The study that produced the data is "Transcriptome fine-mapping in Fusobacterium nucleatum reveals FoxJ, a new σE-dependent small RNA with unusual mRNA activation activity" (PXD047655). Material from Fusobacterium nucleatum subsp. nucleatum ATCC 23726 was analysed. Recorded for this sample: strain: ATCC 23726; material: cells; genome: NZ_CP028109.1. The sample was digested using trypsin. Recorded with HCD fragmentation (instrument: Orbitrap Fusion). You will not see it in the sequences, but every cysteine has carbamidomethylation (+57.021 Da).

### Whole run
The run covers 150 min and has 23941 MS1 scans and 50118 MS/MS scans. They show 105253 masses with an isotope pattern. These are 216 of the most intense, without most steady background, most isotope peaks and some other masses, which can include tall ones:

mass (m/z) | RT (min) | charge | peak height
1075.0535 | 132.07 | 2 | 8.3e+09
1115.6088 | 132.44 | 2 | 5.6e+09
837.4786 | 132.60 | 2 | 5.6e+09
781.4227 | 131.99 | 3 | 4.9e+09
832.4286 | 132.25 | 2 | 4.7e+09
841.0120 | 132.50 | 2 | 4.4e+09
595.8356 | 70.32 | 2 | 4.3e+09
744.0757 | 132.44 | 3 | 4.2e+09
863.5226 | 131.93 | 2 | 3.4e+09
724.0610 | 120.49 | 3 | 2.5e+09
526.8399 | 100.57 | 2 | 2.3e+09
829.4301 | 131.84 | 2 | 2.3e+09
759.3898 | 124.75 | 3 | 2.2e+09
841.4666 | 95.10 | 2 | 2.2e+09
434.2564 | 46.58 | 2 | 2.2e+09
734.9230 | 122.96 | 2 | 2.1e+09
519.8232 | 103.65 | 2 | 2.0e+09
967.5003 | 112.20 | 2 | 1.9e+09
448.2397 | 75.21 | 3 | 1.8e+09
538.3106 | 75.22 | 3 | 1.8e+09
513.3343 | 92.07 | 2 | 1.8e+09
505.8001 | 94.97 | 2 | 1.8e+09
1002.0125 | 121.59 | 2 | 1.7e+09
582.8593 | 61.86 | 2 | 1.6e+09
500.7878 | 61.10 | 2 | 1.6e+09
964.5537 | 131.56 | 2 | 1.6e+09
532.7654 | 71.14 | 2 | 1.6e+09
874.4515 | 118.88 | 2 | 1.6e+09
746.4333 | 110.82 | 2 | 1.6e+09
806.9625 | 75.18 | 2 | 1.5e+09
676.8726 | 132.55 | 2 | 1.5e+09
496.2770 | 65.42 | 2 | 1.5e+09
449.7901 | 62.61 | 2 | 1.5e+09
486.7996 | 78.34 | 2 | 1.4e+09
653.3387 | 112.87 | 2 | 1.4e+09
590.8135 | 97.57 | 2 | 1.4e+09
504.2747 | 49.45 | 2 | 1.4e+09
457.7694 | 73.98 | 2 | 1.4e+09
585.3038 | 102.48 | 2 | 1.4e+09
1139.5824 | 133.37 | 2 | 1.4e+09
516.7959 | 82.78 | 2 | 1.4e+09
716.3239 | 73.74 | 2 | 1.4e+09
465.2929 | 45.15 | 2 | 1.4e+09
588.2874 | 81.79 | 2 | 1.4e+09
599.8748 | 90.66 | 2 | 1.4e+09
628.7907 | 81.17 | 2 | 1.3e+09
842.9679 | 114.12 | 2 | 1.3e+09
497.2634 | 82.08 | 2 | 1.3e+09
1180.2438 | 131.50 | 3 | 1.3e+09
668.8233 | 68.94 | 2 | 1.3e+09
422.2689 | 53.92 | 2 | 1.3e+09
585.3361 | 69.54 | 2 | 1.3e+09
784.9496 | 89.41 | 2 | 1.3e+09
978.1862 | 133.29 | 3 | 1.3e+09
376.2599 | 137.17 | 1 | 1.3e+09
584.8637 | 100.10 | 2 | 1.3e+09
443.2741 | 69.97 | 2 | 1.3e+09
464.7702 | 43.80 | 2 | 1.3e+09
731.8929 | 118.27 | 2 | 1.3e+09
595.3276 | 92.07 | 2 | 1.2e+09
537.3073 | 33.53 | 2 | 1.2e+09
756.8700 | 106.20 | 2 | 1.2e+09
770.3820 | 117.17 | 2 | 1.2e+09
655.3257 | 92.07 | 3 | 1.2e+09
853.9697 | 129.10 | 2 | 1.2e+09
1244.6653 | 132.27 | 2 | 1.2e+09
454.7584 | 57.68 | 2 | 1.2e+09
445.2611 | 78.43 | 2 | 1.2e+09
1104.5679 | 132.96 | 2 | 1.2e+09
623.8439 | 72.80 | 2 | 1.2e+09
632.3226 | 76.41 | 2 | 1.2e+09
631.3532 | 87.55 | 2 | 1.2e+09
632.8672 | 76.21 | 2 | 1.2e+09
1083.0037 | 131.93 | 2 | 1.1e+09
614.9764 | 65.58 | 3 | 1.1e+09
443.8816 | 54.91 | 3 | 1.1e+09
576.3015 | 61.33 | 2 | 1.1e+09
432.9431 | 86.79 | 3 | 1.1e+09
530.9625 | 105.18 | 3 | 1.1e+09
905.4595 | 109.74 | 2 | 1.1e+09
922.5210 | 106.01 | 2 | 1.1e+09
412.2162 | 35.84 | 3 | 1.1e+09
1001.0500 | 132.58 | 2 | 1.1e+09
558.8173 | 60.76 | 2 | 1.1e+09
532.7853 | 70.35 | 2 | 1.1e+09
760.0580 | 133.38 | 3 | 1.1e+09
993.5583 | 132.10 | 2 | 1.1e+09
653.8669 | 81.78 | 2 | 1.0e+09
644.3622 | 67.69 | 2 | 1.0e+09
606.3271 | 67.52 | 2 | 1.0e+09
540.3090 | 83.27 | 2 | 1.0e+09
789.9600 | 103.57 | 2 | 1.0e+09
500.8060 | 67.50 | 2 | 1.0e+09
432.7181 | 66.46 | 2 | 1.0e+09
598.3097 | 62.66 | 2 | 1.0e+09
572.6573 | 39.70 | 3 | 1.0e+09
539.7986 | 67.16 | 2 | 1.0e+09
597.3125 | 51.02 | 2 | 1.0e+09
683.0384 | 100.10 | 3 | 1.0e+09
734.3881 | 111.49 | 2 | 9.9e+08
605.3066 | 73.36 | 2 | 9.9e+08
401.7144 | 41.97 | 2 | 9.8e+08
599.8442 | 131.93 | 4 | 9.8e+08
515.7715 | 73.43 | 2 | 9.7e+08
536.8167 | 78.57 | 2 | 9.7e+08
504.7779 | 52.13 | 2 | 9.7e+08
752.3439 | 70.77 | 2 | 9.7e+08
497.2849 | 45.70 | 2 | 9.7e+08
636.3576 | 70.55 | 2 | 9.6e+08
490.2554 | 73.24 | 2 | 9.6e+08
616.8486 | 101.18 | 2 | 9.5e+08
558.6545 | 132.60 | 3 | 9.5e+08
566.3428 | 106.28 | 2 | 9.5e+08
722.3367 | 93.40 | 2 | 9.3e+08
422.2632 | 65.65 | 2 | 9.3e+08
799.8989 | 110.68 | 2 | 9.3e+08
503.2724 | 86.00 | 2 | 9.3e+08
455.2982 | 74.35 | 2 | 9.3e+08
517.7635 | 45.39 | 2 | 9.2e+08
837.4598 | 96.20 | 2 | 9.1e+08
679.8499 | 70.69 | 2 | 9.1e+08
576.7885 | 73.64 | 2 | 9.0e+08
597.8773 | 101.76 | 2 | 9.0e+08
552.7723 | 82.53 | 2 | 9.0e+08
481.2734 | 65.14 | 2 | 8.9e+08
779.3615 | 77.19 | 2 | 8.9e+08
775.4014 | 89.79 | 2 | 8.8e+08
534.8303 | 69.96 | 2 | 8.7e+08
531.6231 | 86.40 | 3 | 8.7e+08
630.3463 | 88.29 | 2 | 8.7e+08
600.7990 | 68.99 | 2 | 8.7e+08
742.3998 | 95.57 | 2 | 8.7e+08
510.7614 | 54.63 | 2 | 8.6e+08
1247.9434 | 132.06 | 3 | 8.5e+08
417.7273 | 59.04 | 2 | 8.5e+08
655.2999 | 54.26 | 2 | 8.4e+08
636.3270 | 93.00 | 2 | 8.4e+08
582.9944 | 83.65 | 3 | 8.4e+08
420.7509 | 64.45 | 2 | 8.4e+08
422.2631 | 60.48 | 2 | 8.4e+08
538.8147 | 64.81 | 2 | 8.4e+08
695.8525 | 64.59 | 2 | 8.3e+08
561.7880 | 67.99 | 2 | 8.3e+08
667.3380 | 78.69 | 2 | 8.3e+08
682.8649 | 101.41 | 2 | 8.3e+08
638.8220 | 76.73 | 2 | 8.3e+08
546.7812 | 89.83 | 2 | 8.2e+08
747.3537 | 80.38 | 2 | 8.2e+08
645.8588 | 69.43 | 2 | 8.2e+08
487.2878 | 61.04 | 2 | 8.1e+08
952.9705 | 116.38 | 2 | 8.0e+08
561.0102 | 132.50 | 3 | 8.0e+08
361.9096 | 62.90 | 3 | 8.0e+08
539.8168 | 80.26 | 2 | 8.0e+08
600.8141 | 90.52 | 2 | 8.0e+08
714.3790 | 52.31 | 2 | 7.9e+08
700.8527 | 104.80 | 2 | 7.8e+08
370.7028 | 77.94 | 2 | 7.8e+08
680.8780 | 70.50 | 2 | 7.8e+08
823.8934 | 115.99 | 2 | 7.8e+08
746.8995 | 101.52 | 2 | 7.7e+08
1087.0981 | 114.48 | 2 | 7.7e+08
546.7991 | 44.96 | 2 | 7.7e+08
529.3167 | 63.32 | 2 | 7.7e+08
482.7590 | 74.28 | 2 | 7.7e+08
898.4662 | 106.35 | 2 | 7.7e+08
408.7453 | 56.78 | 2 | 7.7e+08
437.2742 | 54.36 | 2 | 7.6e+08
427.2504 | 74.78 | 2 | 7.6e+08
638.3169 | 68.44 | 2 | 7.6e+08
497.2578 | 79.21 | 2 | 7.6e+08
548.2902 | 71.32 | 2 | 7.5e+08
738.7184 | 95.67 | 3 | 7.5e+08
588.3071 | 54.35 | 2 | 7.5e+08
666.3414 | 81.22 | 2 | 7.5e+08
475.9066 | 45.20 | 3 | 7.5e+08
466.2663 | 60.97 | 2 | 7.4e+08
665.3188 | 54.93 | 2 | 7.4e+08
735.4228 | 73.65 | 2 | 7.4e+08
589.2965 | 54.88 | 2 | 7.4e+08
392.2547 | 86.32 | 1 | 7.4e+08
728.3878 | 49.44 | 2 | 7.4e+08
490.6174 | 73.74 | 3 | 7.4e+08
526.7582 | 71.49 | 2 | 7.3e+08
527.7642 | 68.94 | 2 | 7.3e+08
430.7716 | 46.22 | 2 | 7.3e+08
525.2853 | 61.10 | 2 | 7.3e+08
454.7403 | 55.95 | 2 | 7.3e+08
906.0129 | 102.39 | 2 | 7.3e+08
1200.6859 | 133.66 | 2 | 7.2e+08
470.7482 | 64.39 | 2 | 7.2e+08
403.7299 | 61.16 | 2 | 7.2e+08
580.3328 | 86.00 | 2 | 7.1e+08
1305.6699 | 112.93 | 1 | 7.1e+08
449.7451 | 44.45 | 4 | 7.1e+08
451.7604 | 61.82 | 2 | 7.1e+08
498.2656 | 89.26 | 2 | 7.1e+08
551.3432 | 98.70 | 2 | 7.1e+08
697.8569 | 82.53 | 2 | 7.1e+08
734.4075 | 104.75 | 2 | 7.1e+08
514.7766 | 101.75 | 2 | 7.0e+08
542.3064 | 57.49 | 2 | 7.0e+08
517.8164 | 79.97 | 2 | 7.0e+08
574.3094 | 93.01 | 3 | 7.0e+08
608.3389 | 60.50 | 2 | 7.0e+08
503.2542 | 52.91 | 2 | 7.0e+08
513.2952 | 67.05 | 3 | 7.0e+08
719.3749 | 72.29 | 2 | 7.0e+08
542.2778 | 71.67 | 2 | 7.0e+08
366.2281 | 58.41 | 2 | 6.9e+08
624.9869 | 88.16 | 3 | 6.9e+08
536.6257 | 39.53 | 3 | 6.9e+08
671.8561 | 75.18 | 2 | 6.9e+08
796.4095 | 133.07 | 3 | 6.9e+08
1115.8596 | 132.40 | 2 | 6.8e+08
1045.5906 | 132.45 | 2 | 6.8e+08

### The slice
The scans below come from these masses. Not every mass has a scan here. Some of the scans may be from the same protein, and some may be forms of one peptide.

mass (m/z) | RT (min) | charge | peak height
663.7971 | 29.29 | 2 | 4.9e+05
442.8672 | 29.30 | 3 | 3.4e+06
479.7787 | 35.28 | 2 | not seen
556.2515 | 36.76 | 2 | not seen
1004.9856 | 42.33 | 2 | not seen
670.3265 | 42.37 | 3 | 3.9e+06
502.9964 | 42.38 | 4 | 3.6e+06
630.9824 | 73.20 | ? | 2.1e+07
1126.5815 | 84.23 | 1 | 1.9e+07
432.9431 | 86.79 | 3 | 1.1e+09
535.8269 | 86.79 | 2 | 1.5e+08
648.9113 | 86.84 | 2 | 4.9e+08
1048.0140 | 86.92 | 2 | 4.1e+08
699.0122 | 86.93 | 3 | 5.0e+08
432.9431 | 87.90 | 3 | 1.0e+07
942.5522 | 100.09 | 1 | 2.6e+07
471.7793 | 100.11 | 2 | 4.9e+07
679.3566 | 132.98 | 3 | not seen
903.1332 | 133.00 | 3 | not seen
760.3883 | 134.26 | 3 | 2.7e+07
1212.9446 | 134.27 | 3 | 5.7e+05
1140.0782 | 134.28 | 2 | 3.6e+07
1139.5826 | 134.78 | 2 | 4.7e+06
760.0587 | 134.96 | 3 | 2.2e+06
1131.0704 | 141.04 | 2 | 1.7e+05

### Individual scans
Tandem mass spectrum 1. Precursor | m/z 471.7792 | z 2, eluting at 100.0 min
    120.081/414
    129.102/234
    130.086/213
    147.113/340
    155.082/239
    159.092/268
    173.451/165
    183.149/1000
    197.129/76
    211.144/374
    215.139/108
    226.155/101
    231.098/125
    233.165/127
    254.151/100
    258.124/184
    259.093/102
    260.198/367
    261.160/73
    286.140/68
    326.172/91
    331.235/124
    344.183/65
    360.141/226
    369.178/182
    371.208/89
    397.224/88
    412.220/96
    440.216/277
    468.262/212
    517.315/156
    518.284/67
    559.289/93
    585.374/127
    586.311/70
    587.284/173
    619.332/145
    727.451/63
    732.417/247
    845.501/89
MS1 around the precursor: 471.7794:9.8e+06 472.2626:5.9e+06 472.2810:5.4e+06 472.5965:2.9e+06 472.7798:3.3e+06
Matched peaks:
m/z 129.10: y1-H2O
m/z 130.09: y1-NH3
m/z 147.11: y1
m/z 183.15: a2
m/z 211.14: b2
m/z 260.20: y2
m/z 326.17: LTE-H2O internal
m/z 344.18: LTE internal
m/z 360.14: TEE internal
m/z 518.28: y4
m/z 619.33: y5
m/z 732.42: y6
m/z 845.50: y7
Putative peptide: PILTEEIK, confident, 99%
Source protein: Electron transfer flavoprotein FAD-binding domain protein (etfA, D5RDU7)

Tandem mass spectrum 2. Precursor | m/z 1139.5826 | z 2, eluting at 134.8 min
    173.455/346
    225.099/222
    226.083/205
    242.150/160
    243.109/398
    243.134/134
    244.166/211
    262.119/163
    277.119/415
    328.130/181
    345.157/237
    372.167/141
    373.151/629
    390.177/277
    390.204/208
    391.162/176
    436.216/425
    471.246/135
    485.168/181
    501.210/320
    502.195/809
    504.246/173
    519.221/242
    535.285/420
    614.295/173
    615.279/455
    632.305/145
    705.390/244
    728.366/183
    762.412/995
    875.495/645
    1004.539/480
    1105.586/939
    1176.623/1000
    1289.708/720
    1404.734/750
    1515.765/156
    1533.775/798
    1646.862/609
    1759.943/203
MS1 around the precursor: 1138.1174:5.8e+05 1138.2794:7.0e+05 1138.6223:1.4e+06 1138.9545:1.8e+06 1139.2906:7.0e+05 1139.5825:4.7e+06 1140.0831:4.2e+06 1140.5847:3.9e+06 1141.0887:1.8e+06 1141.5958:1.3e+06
Matched peaks:
m/z 225.10: b2-H2O
m/z 226.08: b2-NH3
m/z 243.11: b2
m/z 243.13: EL internal
m/z 262.12: NF internal
m/z 277.12: FE internal
m/z 372.17: b3-H2O
m/z 373.15: b3-NH3
m/z 390.18: b3
m/z 390.20: FEL internal
m/z 391.16: NFE internal
m/z 436.22: y4
m/z 471.25: LLED internal
m/z 501.21: b4-H2O
m/z 502.20: b4-NH3
m/z 504.25: NFEL internal
m/z 519.22: b4
m/z 535.29: y5
m/z 614.30: b5-H2O
m/z 615.28: b5-NH3
m/z 632.31: b5
m/z 705.39: y7
m/z 728.37: b6-NH3
m/z 762.41: y8
m/z 875.50: y9
m/z 1004.54: y10
m/z 1105.59: y11
m/z 1176.62: y12
m/z 1289.71: y13
m/z 1404.73: y14
m/z 1515.77: y15-H2O
m/z 1533.78: y15
m/z 1646.86: y16
m/z 1759.94: y17
Putative peptide: QNFELLEDLATEIGGIVSSSR, confident, 99%
Source protein: Electron transfer flavoprotein FAD-binding domain protein (etfA, D5RDU7)

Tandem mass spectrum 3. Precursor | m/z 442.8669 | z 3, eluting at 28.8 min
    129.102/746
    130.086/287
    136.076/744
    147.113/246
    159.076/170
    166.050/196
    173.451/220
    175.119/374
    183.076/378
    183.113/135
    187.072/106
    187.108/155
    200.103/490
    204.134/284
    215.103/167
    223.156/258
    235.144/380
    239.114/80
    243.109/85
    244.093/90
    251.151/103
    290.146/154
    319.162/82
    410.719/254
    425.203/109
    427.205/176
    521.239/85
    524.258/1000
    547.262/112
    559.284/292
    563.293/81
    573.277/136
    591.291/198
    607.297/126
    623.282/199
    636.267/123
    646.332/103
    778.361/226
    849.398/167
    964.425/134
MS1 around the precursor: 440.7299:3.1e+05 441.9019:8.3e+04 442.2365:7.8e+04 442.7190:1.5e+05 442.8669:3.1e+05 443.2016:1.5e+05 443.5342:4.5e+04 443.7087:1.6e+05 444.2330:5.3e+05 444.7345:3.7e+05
Matched peaks:
m/z 175.12: y1
m/z 183.08: b2-NH3
m/z 200.10: b2
m/z 243.11: AGN internal
m/z 244.09: DAG internal
m/z 290.15: y2
m/z 427.21: y3
m/z 524.26: y4
m/z 607.30: y5-CH4SO
m/z 778.36: y7-CH4SO
m/z 849.40: y8-CH4SO
m/z 964.43: y9-CH4SO
Putative peptide: AQVDAGNM[Oxidation]PHDR, fairly confident, 90%
Source protein: Electron transfer flavoprotein FAD-binding domain protein (etfA, D5RDU7)

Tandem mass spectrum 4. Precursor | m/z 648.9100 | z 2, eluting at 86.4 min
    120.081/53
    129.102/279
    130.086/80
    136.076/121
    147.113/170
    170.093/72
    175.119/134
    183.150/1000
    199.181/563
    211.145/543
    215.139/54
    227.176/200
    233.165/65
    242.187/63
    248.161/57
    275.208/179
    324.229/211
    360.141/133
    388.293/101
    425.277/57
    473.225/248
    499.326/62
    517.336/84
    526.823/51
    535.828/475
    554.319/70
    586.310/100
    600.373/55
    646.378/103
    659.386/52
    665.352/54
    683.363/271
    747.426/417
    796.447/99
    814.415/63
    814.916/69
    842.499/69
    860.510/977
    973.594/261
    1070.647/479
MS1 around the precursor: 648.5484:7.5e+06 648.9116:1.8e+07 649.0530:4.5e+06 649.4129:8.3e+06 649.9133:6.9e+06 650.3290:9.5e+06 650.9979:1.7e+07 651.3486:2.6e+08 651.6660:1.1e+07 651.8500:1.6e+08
Matched peaks:
m/z 129.10: y1-H2O
m/z 130.09: y1-NH3
m/z 147.11: y1
m/z 183.15: LP-CO internal
m/z 199.18: a2
m/z 211.15: LP internal
m/z 215.14: LT internal
m/z 227.18: b2
m/z 242.19: IK internal
m/z 275.21: y2
m/z 324.23: b3
m/z 360.14: TEE internal
m/z 388.29: y3
m/z 425.28: PILT internal
m/z 473.23: LTEE internal
m/z 499.33: y4-H2O
m/z 517.34: y4
m/z 526.82: y9-H2O²⁺
m/z 535.83: y9²⁺
m/z 554.32: PILTE internal
m/z 646.38: y5
m/z 683.36: PILTEE internal
m/z 747.43: y6
m/z 842.50: y7-H2O
m/z 860.51: y7
m/z 973.59: y8
m/z 1070.65: y9
Putative peptide: ILPILTEEIKK, confident, 99%
Source protein: Electron transfer flavoprotein FAD-binding domain protein (etfA, D5RDU7)

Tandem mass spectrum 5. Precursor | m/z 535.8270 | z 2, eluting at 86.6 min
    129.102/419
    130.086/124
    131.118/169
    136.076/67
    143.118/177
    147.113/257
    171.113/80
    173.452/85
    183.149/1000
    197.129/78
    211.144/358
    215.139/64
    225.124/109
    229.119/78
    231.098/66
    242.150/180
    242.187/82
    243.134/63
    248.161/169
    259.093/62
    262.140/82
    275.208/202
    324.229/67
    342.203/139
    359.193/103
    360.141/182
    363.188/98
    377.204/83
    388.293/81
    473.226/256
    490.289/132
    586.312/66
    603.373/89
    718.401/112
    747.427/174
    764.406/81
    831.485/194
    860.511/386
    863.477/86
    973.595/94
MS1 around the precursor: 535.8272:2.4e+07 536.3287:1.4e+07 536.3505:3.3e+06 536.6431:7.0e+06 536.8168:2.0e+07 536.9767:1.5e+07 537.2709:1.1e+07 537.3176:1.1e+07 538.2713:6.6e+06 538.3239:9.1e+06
Against scan 1, the neutral mass is about 128.10 Da heavier. Shared peaks include that scan's b2 and y1. Shifted by that mass: that scan's y2 to 388.29 (y3 here), y5 to 747.43 (y6 here), y6 to 860.51 (y7 here), y7 to 973.60 (y8 here).
Matched peaks:
m/z 129.10: y1-H2O
m/z 130.09: y1-NH3
m/z 147.11: y1
m/z 183.15: a2
m/z 197.13: LT-H2O internal
m/z 211.14: b2
m/z 215.14: LT internal
m/z 225.12: EI-H2O internal
m/z 231.10: TE internal
m/z 242.19: IK internal
m/z 243.13: EI internal
m/z 259.09: EE internal
m/z 275.21: y2
m/z 324.23: b3
m/z 360.14: TEE internal
m/z 388.29: y3
m/z 473.23: LTEE internal
m/z 747.43: y6
m/z 860.51: y7
m/z 973.60: y8
Putative peptide: PILTEEIKK, confident, 99%
Source protein: Electron transfer flavoprotein FAD-binding domain protein (etfA, D5RDU7)

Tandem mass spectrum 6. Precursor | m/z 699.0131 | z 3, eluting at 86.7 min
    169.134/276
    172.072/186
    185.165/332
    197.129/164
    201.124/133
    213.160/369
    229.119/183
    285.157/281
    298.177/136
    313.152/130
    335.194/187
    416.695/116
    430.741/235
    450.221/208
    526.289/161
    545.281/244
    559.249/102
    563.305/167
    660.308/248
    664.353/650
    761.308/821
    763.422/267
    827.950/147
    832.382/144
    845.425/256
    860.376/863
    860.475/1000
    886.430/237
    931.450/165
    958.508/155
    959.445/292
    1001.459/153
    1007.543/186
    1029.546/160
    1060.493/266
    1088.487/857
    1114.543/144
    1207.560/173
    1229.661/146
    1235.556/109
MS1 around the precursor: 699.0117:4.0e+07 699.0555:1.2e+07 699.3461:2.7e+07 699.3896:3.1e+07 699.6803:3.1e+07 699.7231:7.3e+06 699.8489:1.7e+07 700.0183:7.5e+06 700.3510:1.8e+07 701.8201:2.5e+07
Matched peaks:
m/z 169.13: PV-CO internal
m/z 197.13: PV internal
m/z 201.12: VT internal
m/z 229.12: EV internal
m/z 298.18: PVT internal
m/z 335.19: y3
m/z 430.74: y8²⁺
m/z 450.22: y4
m/z 526.29: PVTLD internal
m/z 563.31: y5
m/z 664.35: y6
m/z 761.31: b7
m/z 763.42: y7
m/z 832.38: a8
m/z 860.38: b8
m/z 860.48: y8
m/z 931.45: b17²⁺
m/z 959.45: b9
m/z 1007.54: y9
m/z 1060.49: a10
m/z 1088.49: b10
m/z 1207.56: a11
m/z 1235.56: b11
Putative peptide: SDDRTGEVVEFPVTLDTSK, confident, 99%
Source protein: Electron transfer flavoprotein FAD-binding domain protein (etfA, D5RDU7)
Likely also present: NGLLDGETAYFAK (2+, m/z 699.85): b2 172.07, b3 285.16, y8 886.43, y9 1001.46, y10 1114.54

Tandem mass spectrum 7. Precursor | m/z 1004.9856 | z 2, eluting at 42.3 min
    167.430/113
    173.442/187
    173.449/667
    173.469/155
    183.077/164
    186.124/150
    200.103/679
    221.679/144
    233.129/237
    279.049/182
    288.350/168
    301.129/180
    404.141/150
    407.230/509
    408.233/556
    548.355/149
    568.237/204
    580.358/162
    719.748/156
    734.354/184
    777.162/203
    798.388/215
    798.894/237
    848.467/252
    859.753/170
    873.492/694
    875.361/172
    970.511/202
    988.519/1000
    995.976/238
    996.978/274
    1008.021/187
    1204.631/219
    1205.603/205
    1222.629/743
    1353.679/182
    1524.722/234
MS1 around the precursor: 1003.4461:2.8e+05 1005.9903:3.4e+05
Matched peaks:
m/z 183.08: b2-NH3
m/z 186.12: y2-H2O
m/z 200.10: b2
m/z 734.35: y13²⁺
m/z 798.39: y15²⁺
m/z 798.89: y15²⁺ iso1
m/z 873.49: y8
m/z 970.51: y9-H2O
m/z 988.52: y9
m/z 995.98: precursor-H2O²⁺
m/z 1204.63: y11-H2O
m/z 1205.60: y11-NH3
m/z 1222.63: y11
m/z 1353.68: y12
m/z 1524.72: y14
Putative peptide: AQVDAGNMPHDRQVGQTGK, fairly confident, 90%
Source protein: Electron transfer flavoprotein FAD-binding domain protein (etfA, D5RDU7)

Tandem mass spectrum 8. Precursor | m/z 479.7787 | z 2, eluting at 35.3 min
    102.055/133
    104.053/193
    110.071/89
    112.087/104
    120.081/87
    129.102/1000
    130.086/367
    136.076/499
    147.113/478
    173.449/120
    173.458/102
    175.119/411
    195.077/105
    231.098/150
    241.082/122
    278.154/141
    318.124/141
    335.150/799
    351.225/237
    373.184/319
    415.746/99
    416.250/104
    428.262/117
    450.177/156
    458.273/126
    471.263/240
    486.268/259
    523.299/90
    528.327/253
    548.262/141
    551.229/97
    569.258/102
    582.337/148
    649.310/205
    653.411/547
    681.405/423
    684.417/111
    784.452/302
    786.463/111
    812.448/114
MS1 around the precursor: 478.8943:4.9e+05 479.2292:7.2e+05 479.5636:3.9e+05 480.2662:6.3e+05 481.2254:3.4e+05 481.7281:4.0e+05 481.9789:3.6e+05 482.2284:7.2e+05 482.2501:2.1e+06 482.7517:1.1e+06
Matched peaks:
m/z 104.05: imm. M
m/z 112.09: imm. R-NH3
m/z 129.10: y1-H2O
m/z 130.09: y1-NH3
m/z 147.11: y1
m/z 278.15: y2
m/z 428.26: b4
m/z 471.26: precursor-NH3²⁺
m/z 582.34: b6
m/z 653.41: a7
m/z 681.41: b7
m/z 784.45: a8
m/z 786.46: y7
m/z 812.45: b8
Putative peptide: ATVRPGVMK, confident, 99%
Source protein: Electron transfer flavoprotein FAD-binding domain protein (etfA, D5RDU7)

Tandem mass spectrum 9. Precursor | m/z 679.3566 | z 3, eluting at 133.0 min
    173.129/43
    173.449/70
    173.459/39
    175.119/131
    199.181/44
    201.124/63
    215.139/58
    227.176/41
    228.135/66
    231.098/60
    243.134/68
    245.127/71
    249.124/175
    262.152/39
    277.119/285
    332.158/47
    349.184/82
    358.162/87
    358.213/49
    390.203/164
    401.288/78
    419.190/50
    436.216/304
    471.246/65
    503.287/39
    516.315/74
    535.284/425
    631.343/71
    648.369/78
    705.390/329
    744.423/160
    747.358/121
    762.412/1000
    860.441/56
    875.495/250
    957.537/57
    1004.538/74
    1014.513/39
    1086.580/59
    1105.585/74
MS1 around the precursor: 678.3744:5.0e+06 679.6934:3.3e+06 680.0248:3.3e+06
Against scan 2, the neutral mass is about 242.10 Da lighter. The peaks in common include scan 2's y4, y5, y7, y8, y9, y10 and y11. Shifted by that mass: that scan's b4 to 277.12 (b2 here), b5 to 390.20 (b3 here).
Matched peaks:
m/z 175.12: y1
m/z 199.18: LL-CO internal
m/z 215.14: EL-CO internal
m/z 227.18: LL internal
m/z 228.14: IGG internal
m/z 231.10: TE internal
m/z 243.13: EL internal
m/z 245.13: y2-NH3
m/z 249.12: a2
m/z 262.15: y2
m/z 277.12: b2
m/z 332.16: y3-NH3
m/z 349.18: y3
m/z 358.16: LED internal
m/z 390.20: b3
m/z 419.19: y4-NH3
m/z 436.22: y4
m/z 471.25: LLED internal
m/z 503.29: b4
m/z 535.28: y5
m/z 631.34: y6-NH3
m/z 648.37: y6
m/z 705.39: y7
m/z 747.36: b6
m/z 762.41: y8
m/z 860.44: b7
m/z 875.50: y9
m/z 1004.54: y10
m/z 1014.51: b9-H2O
m/z 1105.59: y11
Putative peptide: FELLEDLATEIGGIVSSSR, confident, 99%
Source protein: Electron transfer flavoprotein FAD-binding domain protein (etfA, D5RDU7)

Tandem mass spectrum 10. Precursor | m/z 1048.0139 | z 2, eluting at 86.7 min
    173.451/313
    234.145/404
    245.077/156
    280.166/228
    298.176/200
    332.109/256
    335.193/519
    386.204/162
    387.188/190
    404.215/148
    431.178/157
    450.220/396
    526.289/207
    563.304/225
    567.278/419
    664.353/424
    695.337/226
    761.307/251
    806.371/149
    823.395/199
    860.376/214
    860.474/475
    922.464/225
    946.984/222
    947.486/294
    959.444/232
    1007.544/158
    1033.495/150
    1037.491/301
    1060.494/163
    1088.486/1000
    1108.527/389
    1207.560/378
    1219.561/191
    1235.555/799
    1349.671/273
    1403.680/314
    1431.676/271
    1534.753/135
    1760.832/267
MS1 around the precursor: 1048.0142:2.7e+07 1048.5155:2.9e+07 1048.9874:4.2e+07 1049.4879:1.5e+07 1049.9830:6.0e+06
Same neutral mass as scan 6, at another charge and at about the same time. Recurring here: that scan's b10, b11, y3, y4, y5, y6, y8 and y9.
Matched peaks:
m/z 234.15: y2
m/z 280.17: PVT-H2O internal
m/z 298.18: PVT internal
m/z 335.19: y3
m/z 387.19: TGEV internal
m/z 450.22: y4
m/z 526.29: PVTLD internal
m/z 563.30: y5
m/z 664.35: y6
m/z 761.31: b7
m/z 860.38: b8
m/z 860.47: y8
m/z 946.98: y17²⁺
m/z 947.49: y17²⁺ iso1
m/z 959.44: b9
m/z 1007.54: y9
m/z 1060.49: a10
m/z 1088.49: b10
m/z 1207.56: a11
m/z 1235.56: b11
m/z 1403.68: a13
m/z 1431.68: b13
m/z 1760.83: b16
Putative peptide: SDDRTGEVVEFPVTLDTSK, confident, 99%
Source protein: Electron transfer flavoprotein FAD-binding domain protein (etfA, D5RDU7)
Likely also present: VSDEMNALQADVQQYQEK (2+, m/z 1048.49): y3 404.22, b4 431.18, y4 567.28, y5 695.34, y6 823.40, y7 922.46, y8 1037.49, y9 1108.53, y11 1349.67, y13 1534.75

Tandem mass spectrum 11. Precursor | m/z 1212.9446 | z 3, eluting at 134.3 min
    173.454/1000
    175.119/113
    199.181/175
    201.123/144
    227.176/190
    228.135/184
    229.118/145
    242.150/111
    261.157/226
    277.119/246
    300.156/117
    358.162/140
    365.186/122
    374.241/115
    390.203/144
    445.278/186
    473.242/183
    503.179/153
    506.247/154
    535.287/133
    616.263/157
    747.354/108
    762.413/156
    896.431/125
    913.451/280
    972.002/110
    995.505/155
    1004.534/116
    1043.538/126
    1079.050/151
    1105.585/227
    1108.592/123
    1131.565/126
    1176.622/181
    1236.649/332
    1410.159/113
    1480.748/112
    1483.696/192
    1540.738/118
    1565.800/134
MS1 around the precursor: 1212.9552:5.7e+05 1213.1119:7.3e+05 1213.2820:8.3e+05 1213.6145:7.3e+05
Matched peaks:
m/z 201.12: b2
m/z 261.16: y2
m/z 374.24: y3
m/z 445.28: y4
m/z 1043.54: b19²⁺
m/z 1079.05: b20²⁺
m/z 1410.16: b26²⁺
m/z 1483.70: b27²⁺
Putative peptide: TVRPEVYFACGISGAIQHVAGMEESEFIIAINK, fairly confident, 90%
Source protein: Electron transfer flavoprotein FAD-binding domain protein (etfA, D5RDU7)

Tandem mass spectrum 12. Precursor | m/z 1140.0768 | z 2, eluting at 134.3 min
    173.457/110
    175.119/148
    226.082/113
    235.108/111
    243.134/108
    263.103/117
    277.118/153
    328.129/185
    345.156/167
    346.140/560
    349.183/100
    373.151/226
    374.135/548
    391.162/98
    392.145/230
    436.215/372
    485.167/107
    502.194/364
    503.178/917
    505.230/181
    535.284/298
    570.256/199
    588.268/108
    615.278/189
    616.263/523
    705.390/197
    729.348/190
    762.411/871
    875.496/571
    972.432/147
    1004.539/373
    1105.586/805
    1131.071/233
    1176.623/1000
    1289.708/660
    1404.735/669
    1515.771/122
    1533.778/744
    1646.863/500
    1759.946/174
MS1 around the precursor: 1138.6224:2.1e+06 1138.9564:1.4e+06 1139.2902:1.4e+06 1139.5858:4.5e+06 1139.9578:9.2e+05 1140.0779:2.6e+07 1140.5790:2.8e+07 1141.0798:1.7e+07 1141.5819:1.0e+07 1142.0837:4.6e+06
Against scan 2, the neutral mass is about 0.99 Da heavier. The peaks in common include that scan's y10, y11, y12, y13, y14, y15, y16 and y17. Moved by the same mass: that scan's b3 to 391.16.
Matched peaks:
m/z 175.12: y1
m/z 226.08: b2-H2O
m/z 235.11: N[Deamidated]F-CO internal
m/z 243.13: EL internal
m/z 263.10: N[Deamidated]F internal
m/z 277.12: FE internal
m/z 349.18: y3
m/z 373.15: b3-H2O
m/z 374.14: b3-NH3
m/z 391.16: b3
m/z 392.15: N[Deamidated]FE internal
m/z 436.22: y4
m/z 502.19: b4-H2O
m/z 503.18: b4-NH3
m/z 505.23: N[Deamidated]FEL internal
m/z 535.28: y5
m/z 615.28: b5-H2O
m/z 616.26: b5-NH3
m/z 705.39: y7
m/z 729.35: b6-NH3
m/z 762.41: y8
m/z 875.50: y9
m/z 972.43: b8-H2O
m/z 1004.54: y10
m/z 1105.59: y11
m/z 1131.07: precursor-H2O²⁺
m/z 1176.62: y12
m/z 1289.71: y13
m/z 1404.74: y14
m/z 1515.77: y15-H2O
m/z 1533.78: y15
m/z 1646.86: y16
m/z 1759.95: y17
Putative peptide: QN[Deamidated]FELLEDLATEIGGIVSSSR, confident, 99%
Source protein: Electron transfer flavoprotein FAD-binding domain protein (etfA, D5RDU7)

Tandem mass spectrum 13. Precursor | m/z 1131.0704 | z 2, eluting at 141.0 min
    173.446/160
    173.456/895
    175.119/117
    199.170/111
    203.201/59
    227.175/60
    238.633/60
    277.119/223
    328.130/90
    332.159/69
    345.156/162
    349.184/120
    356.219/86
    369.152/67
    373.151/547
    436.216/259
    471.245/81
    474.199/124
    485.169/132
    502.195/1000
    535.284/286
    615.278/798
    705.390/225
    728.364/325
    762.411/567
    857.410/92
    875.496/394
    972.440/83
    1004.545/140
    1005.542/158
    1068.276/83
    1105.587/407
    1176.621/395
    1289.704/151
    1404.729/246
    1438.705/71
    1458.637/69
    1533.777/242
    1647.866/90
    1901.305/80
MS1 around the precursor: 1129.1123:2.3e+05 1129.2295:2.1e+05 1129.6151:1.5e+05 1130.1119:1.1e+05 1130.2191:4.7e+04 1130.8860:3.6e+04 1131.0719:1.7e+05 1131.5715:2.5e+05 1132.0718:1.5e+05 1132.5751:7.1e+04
Against scan 2, this peptide measures about 17.02 Da lighter. The peaks in common include scan 2's y8, y9, y10, y11, y12, y13, y14 and y15. Moved by the same mass: scan 2's b3 to 373.15, b4 to 502.20, b5 to 615.28.
Matched peaks:
m/z 175.12: y1
m/z 227.18: LL internal
m/z 277.12: FE internal
m/z 332.16: y3-NH3
m/z 345.16: a3
m/z 349.18: y3
m/z 356.22: ELL internal
m/z 373.15: b3
m/z 436.22: y4
m/z 471.25: LLED internal
m/z 474.20: a4
m/z 485.17: b4-NH3
m/z 502.20: b4
m/z 535.28: y5
m/z 615.28: b5
m/z 705.39: y7
m/z 728.36: b6
m/z 762.41: y8
m/z 857.41: b7
m/z 875.50: y9
m/z 972.44: b8
m/z 1004.55: y10
m/z 1005.54: y10 iso1
m/z 1105.59: y11
m/z 1176.62: y12
m/z 1289.70: y13
m/z 1404.73: y14
m/z 1533.78: y15
Putative peptide: [Gln->pyro-Glu]-QNFELLEDLATEIGGIVSSSR, confident, 99%
Source protein: Electron transfer flavoprotein FAD-binding domain protein (etfA, D5RDU7)

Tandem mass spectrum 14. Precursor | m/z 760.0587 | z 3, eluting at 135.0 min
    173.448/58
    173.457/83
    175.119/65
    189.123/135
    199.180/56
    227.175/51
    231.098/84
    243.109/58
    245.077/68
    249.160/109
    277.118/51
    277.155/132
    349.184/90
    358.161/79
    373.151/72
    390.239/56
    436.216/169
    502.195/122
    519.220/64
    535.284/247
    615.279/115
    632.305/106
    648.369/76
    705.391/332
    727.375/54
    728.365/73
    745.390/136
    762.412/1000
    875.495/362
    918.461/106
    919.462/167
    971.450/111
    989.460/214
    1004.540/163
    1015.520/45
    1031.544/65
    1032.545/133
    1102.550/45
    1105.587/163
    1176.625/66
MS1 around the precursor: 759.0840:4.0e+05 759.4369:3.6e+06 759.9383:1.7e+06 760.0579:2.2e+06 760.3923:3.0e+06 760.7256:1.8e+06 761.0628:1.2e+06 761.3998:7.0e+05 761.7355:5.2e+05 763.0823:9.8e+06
Same neutral mass as scan 2, at another charge and at about the same time. Shared peaks include scan 2's y4, y5, y7, y8, y9, y10, y11 and y12.
Matched peaks:
m/z 175.12: y1
m/z 199.18: LL-CO internal
m/z 227.18: LL internal
m/z 231.10: TE internal
m/z 243.11: b2
m/z 245.08: ED internal
m/z 277.12: FE internal
m/z 349.18: y3
m/z 358.16: LED internal
m/z 373.15: b3-NH3
m/z 436.22: y4
m/z 502.20: b4-NH3
m/z 519.22: b4
m/z 535.28: y5
m/z 615.28: b5-NH3
m/z 632.31: b5
m/z 648.37: y6
m/z 705.39: y7
m/z 727.38: b6-H2O
m/z 728.37: b6-NH3
m/z 745.39: b6
m/z 762.41: y8
m/z 875.50: y9
m/z 971.45: b8-H2O
m/z 989.46: b8
m/z 1004.54: y10
m/z 1102.55: b9
m/z 1105.59: y11
m/z 1176.63: y12
Putative peptide: QNFELLEDLATEIGGIVSSSR, confident, 99%
Source protein: Electron transfer flavoprotein FAD-binding domain protein (etfA, D5RDU7)

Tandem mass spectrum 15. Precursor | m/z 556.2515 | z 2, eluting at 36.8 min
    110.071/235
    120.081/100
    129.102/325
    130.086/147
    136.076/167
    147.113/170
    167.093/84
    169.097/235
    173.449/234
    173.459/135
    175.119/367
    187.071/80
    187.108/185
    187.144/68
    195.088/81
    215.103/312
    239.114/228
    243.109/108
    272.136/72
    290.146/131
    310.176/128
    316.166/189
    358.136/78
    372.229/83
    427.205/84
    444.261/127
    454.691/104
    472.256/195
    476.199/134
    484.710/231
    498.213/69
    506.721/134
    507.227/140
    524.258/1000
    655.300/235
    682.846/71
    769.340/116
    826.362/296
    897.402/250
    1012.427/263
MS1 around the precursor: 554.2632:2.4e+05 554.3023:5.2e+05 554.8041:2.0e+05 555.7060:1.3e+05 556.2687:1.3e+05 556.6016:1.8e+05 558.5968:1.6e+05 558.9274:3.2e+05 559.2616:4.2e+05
Compared with scan 3, this peptide measures about 215.09 Da lighter. Recurring here: that scan's y1, y2, y3 and y4.
Matched peaks:
m/z 110.07: imm. H
m/z 175.12: y1
m/z 187.07: DA internal
m/z 187.11: a2
m/z 215.10: b2
m/z 243.11: AGN internal
m/z 272.14: y2-H2O
m/z 290.15: y2
m/z 358.14: DAGN internal
m/z 427.21: y3
m/z 506.72: y9²⁺
m/z 507.23: y4-NH3
m/z 524.26: y4
m/z 655.30: y5
m/z 769.34: y6
m/z 826.36: y7
m/z 897.40: y8
m/z 1012.43: y9
Putative peptide: VDAGNMPHDR, confident, 99%
Source protein: Electron transfer flavoprotein FAD-binding domain protein (etfA, D5RDU7)

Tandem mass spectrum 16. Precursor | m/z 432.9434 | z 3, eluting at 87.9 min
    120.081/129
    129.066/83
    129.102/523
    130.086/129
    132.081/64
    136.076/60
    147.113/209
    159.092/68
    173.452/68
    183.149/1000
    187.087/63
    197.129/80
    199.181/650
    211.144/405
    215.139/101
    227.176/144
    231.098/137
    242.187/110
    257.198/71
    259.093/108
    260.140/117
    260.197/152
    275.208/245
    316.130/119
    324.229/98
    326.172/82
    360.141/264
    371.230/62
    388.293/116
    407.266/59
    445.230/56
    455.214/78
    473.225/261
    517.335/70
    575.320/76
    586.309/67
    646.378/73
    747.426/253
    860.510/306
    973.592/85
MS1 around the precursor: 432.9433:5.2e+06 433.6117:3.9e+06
Same neutral mass as scan 4, at another charge. The peaks in common include that scan's y1, y2, y3, y4, y5, y6, y7 and y8.
Matched peaks:
m/z 129.10: y1-H2O
m/z 130.09: y1-NH3
m/z 147.11: y1
m/z 199.18: a2
m/z 227.18: b2
m/z 257.20: y2-H2O
m/z 275.21: y2
m/z 324.23: b3
m/z 360.14: TEE internal
m/z 371.23: EIK internal
m/z 388.29: y3
m/z 473.23: LTEE internal
m/z 517.34: y4
m/z 646.38: y5
m/z 747.43: y6
m/z 860.51: y7
m/z 973.59: y8
Putative peptide: ILPILTEEIKK, confident, 99%
Source protein: Electron transfer flavoprotein FAD-binding domain protein (etfA, D5RDU7)

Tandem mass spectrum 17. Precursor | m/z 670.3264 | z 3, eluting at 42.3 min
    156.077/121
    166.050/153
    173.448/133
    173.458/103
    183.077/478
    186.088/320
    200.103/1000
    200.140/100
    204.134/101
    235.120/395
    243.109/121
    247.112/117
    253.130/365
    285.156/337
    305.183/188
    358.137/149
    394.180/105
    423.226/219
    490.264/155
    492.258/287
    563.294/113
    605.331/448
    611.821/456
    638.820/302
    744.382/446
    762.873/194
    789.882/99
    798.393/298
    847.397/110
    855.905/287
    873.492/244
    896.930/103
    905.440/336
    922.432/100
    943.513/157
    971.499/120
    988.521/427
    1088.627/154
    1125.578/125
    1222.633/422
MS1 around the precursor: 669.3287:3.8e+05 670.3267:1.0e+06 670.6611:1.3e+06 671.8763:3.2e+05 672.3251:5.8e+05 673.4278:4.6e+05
Same neutral mass as scan 7, in a different charge state and at about the same time. Shared peaks include that scan's b2, y8, y9, y11 and y15²⁺.
Matched peaks:
m/z 183.08: b2-NH3
m/z 186.09: GQ internal
m/z 200.10: b2
m/z 204.13: y2
m/z 235.12: PH internal
m/z 243.11: AGN internal
m/z 285.16: QVG internal
m/z 305.18: y3
m/z 358.14: DAGN internal
m/z 490.26: y5
m/z 563.29: y10²⁺
m/z 611.82: y11²⁺
m/z 762.87: y14²⁺
m/z 789.88: y15-NH3²⁺
m/z 798.39: y15²⁺
m/z 847.40: y16-NH3²⁺
m/z 855.91: y16²⁺
m/z 873.49: y8
m/z 896.93: y17-NH3²⁺
m/z 905.44: y17²⁺
m/z 971.50: y9-NH3
m/z 988.52: y9
m/z 1125.58: y10
m/z 1222.63: y11
Putative peptide: AQVDAGNMPHDRQVGQTGK, confident, 99%
Source protein: Electron transfer flavoprotein FAD-binding domain protein (etfA, D5RDU7)

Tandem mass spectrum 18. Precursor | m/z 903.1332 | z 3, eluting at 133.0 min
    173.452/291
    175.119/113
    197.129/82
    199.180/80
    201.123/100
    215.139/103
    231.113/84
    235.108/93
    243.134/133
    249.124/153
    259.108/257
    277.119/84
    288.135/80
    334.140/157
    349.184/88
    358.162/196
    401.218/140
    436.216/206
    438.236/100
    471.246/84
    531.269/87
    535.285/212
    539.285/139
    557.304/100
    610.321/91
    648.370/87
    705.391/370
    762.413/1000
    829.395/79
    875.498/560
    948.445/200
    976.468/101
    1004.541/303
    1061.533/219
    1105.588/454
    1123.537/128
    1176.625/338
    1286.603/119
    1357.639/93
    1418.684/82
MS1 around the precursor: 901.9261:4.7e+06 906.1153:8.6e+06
Compared with scan 12, the neutral mass is about 428.24 Da heavier. Shared peaks include that scan's y4, y5, y7, y8, y9, y10, y11 and y12.
Matched peaks:
m/z 175.12: y1
m/z 215.14: EL-CO internal
m/z 243.13: EL internal
m/z 249.12: FE-CO internal
m/z 259.11: FE-H2O internal
m/z 277.12: FE internal
m/z 349.18: y3
m/z 358.16: LED internal
m/z 401.22: GSKQ internal
m/z 436.22: y4
m/z 471.25: LLED internal
m/z 531.27: b10²⁺
m/z 535.29: y5
m/z 557.30: b6
m/z 648.37: y6
m/z 705.39: y7
m/z 762.41: y8
m/z 875.50: y9
m/z 948.45: b9
m/z 1004.54: y10
m/z 1061.53: b10
m/z 1105.59: y11
m/z 1176.63: y12
m/z 1418.68: b13
Putative peptide: GVGSKQN[Deamidated]FELLEDLATEIGGIVSSSR, fairly confident, 95%
Source protein: Electron transfer flavoprotein FAD-binding domain protein (etfA, D5RDU7)

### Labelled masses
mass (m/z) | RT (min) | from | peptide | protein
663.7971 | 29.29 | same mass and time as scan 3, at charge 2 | AQVDAGNM[Oxidation]PHDR | etfA
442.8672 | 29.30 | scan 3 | AQVDAGNM[Oxidation]PHDR | etfA
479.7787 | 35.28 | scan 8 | ATVRPGVMK | etfA
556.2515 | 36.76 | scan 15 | VDAGNMPHDR | etfA
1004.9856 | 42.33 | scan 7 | AQVDAGNMPHDRQVGQTGK | etfA
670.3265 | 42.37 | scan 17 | AQVDAGNMPHDRQVGQTGK | etfA
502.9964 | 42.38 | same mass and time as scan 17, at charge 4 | AQVDAGNMPHDRQVGQTGK | etfA
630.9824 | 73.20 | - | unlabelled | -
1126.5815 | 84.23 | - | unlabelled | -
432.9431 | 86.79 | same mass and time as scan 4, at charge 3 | ILPILTEEIKK | etfA
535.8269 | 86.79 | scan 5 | PILTEEIKK | etfA
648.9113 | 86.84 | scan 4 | ILPILTEEIKK | etfA
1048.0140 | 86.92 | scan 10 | SDDRTGEVVEFPVTLDTSK | etfA
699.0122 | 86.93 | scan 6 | SDDRTGEVVEFPVTLDTSK | etfA
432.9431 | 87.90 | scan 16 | ILPILTEEIKK | etfA
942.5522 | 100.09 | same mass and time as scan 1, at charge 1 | PILTEEIK | etfA
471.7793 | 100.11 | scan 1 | PILTEEIK | etfA
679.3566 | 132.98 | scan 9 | FELLEDLATEIGGIVSSSR | etfA
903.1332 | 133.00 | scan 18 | GVGSKQN[Deamidated]FELLEDLATEIGGIVSSSR | etfA
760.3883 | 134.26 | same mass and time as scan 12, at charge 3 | QN[Deamidated]FELLEDLATEIGGIVSSSR | etfA
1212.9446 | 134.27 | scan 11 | TVRPEVYFACGISGAIQHVAGMEESEFIIAINK | etfA
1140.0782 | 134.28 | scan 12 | QN[Deamidated]FELLEDLATEIGGIVSSSR | etfA
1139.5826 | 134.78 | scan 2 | QNFELLEDLATEIGGIVSSSR | etfA
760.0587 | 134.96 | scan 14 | QNFELLEDLATEIGGIVSSSR | etfA
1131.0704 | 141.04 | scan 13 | [Gln->pyro-Glu]-QNFELLEDLATEIGGIVSSSR | etfA

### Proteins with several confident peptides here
- Scans 1, 2, 3, 4, 5, 6, 7, 8, 9, 10, 11, 12, 13, 14, 15, 16, 17 and 18: 12 peptides of Electron transfer flavoprotein FAD-binding domain protein (etfA, D5RDU7). These scans cover residues 217-225, 230-248, 278-355 and 376-386 of its 391 residues.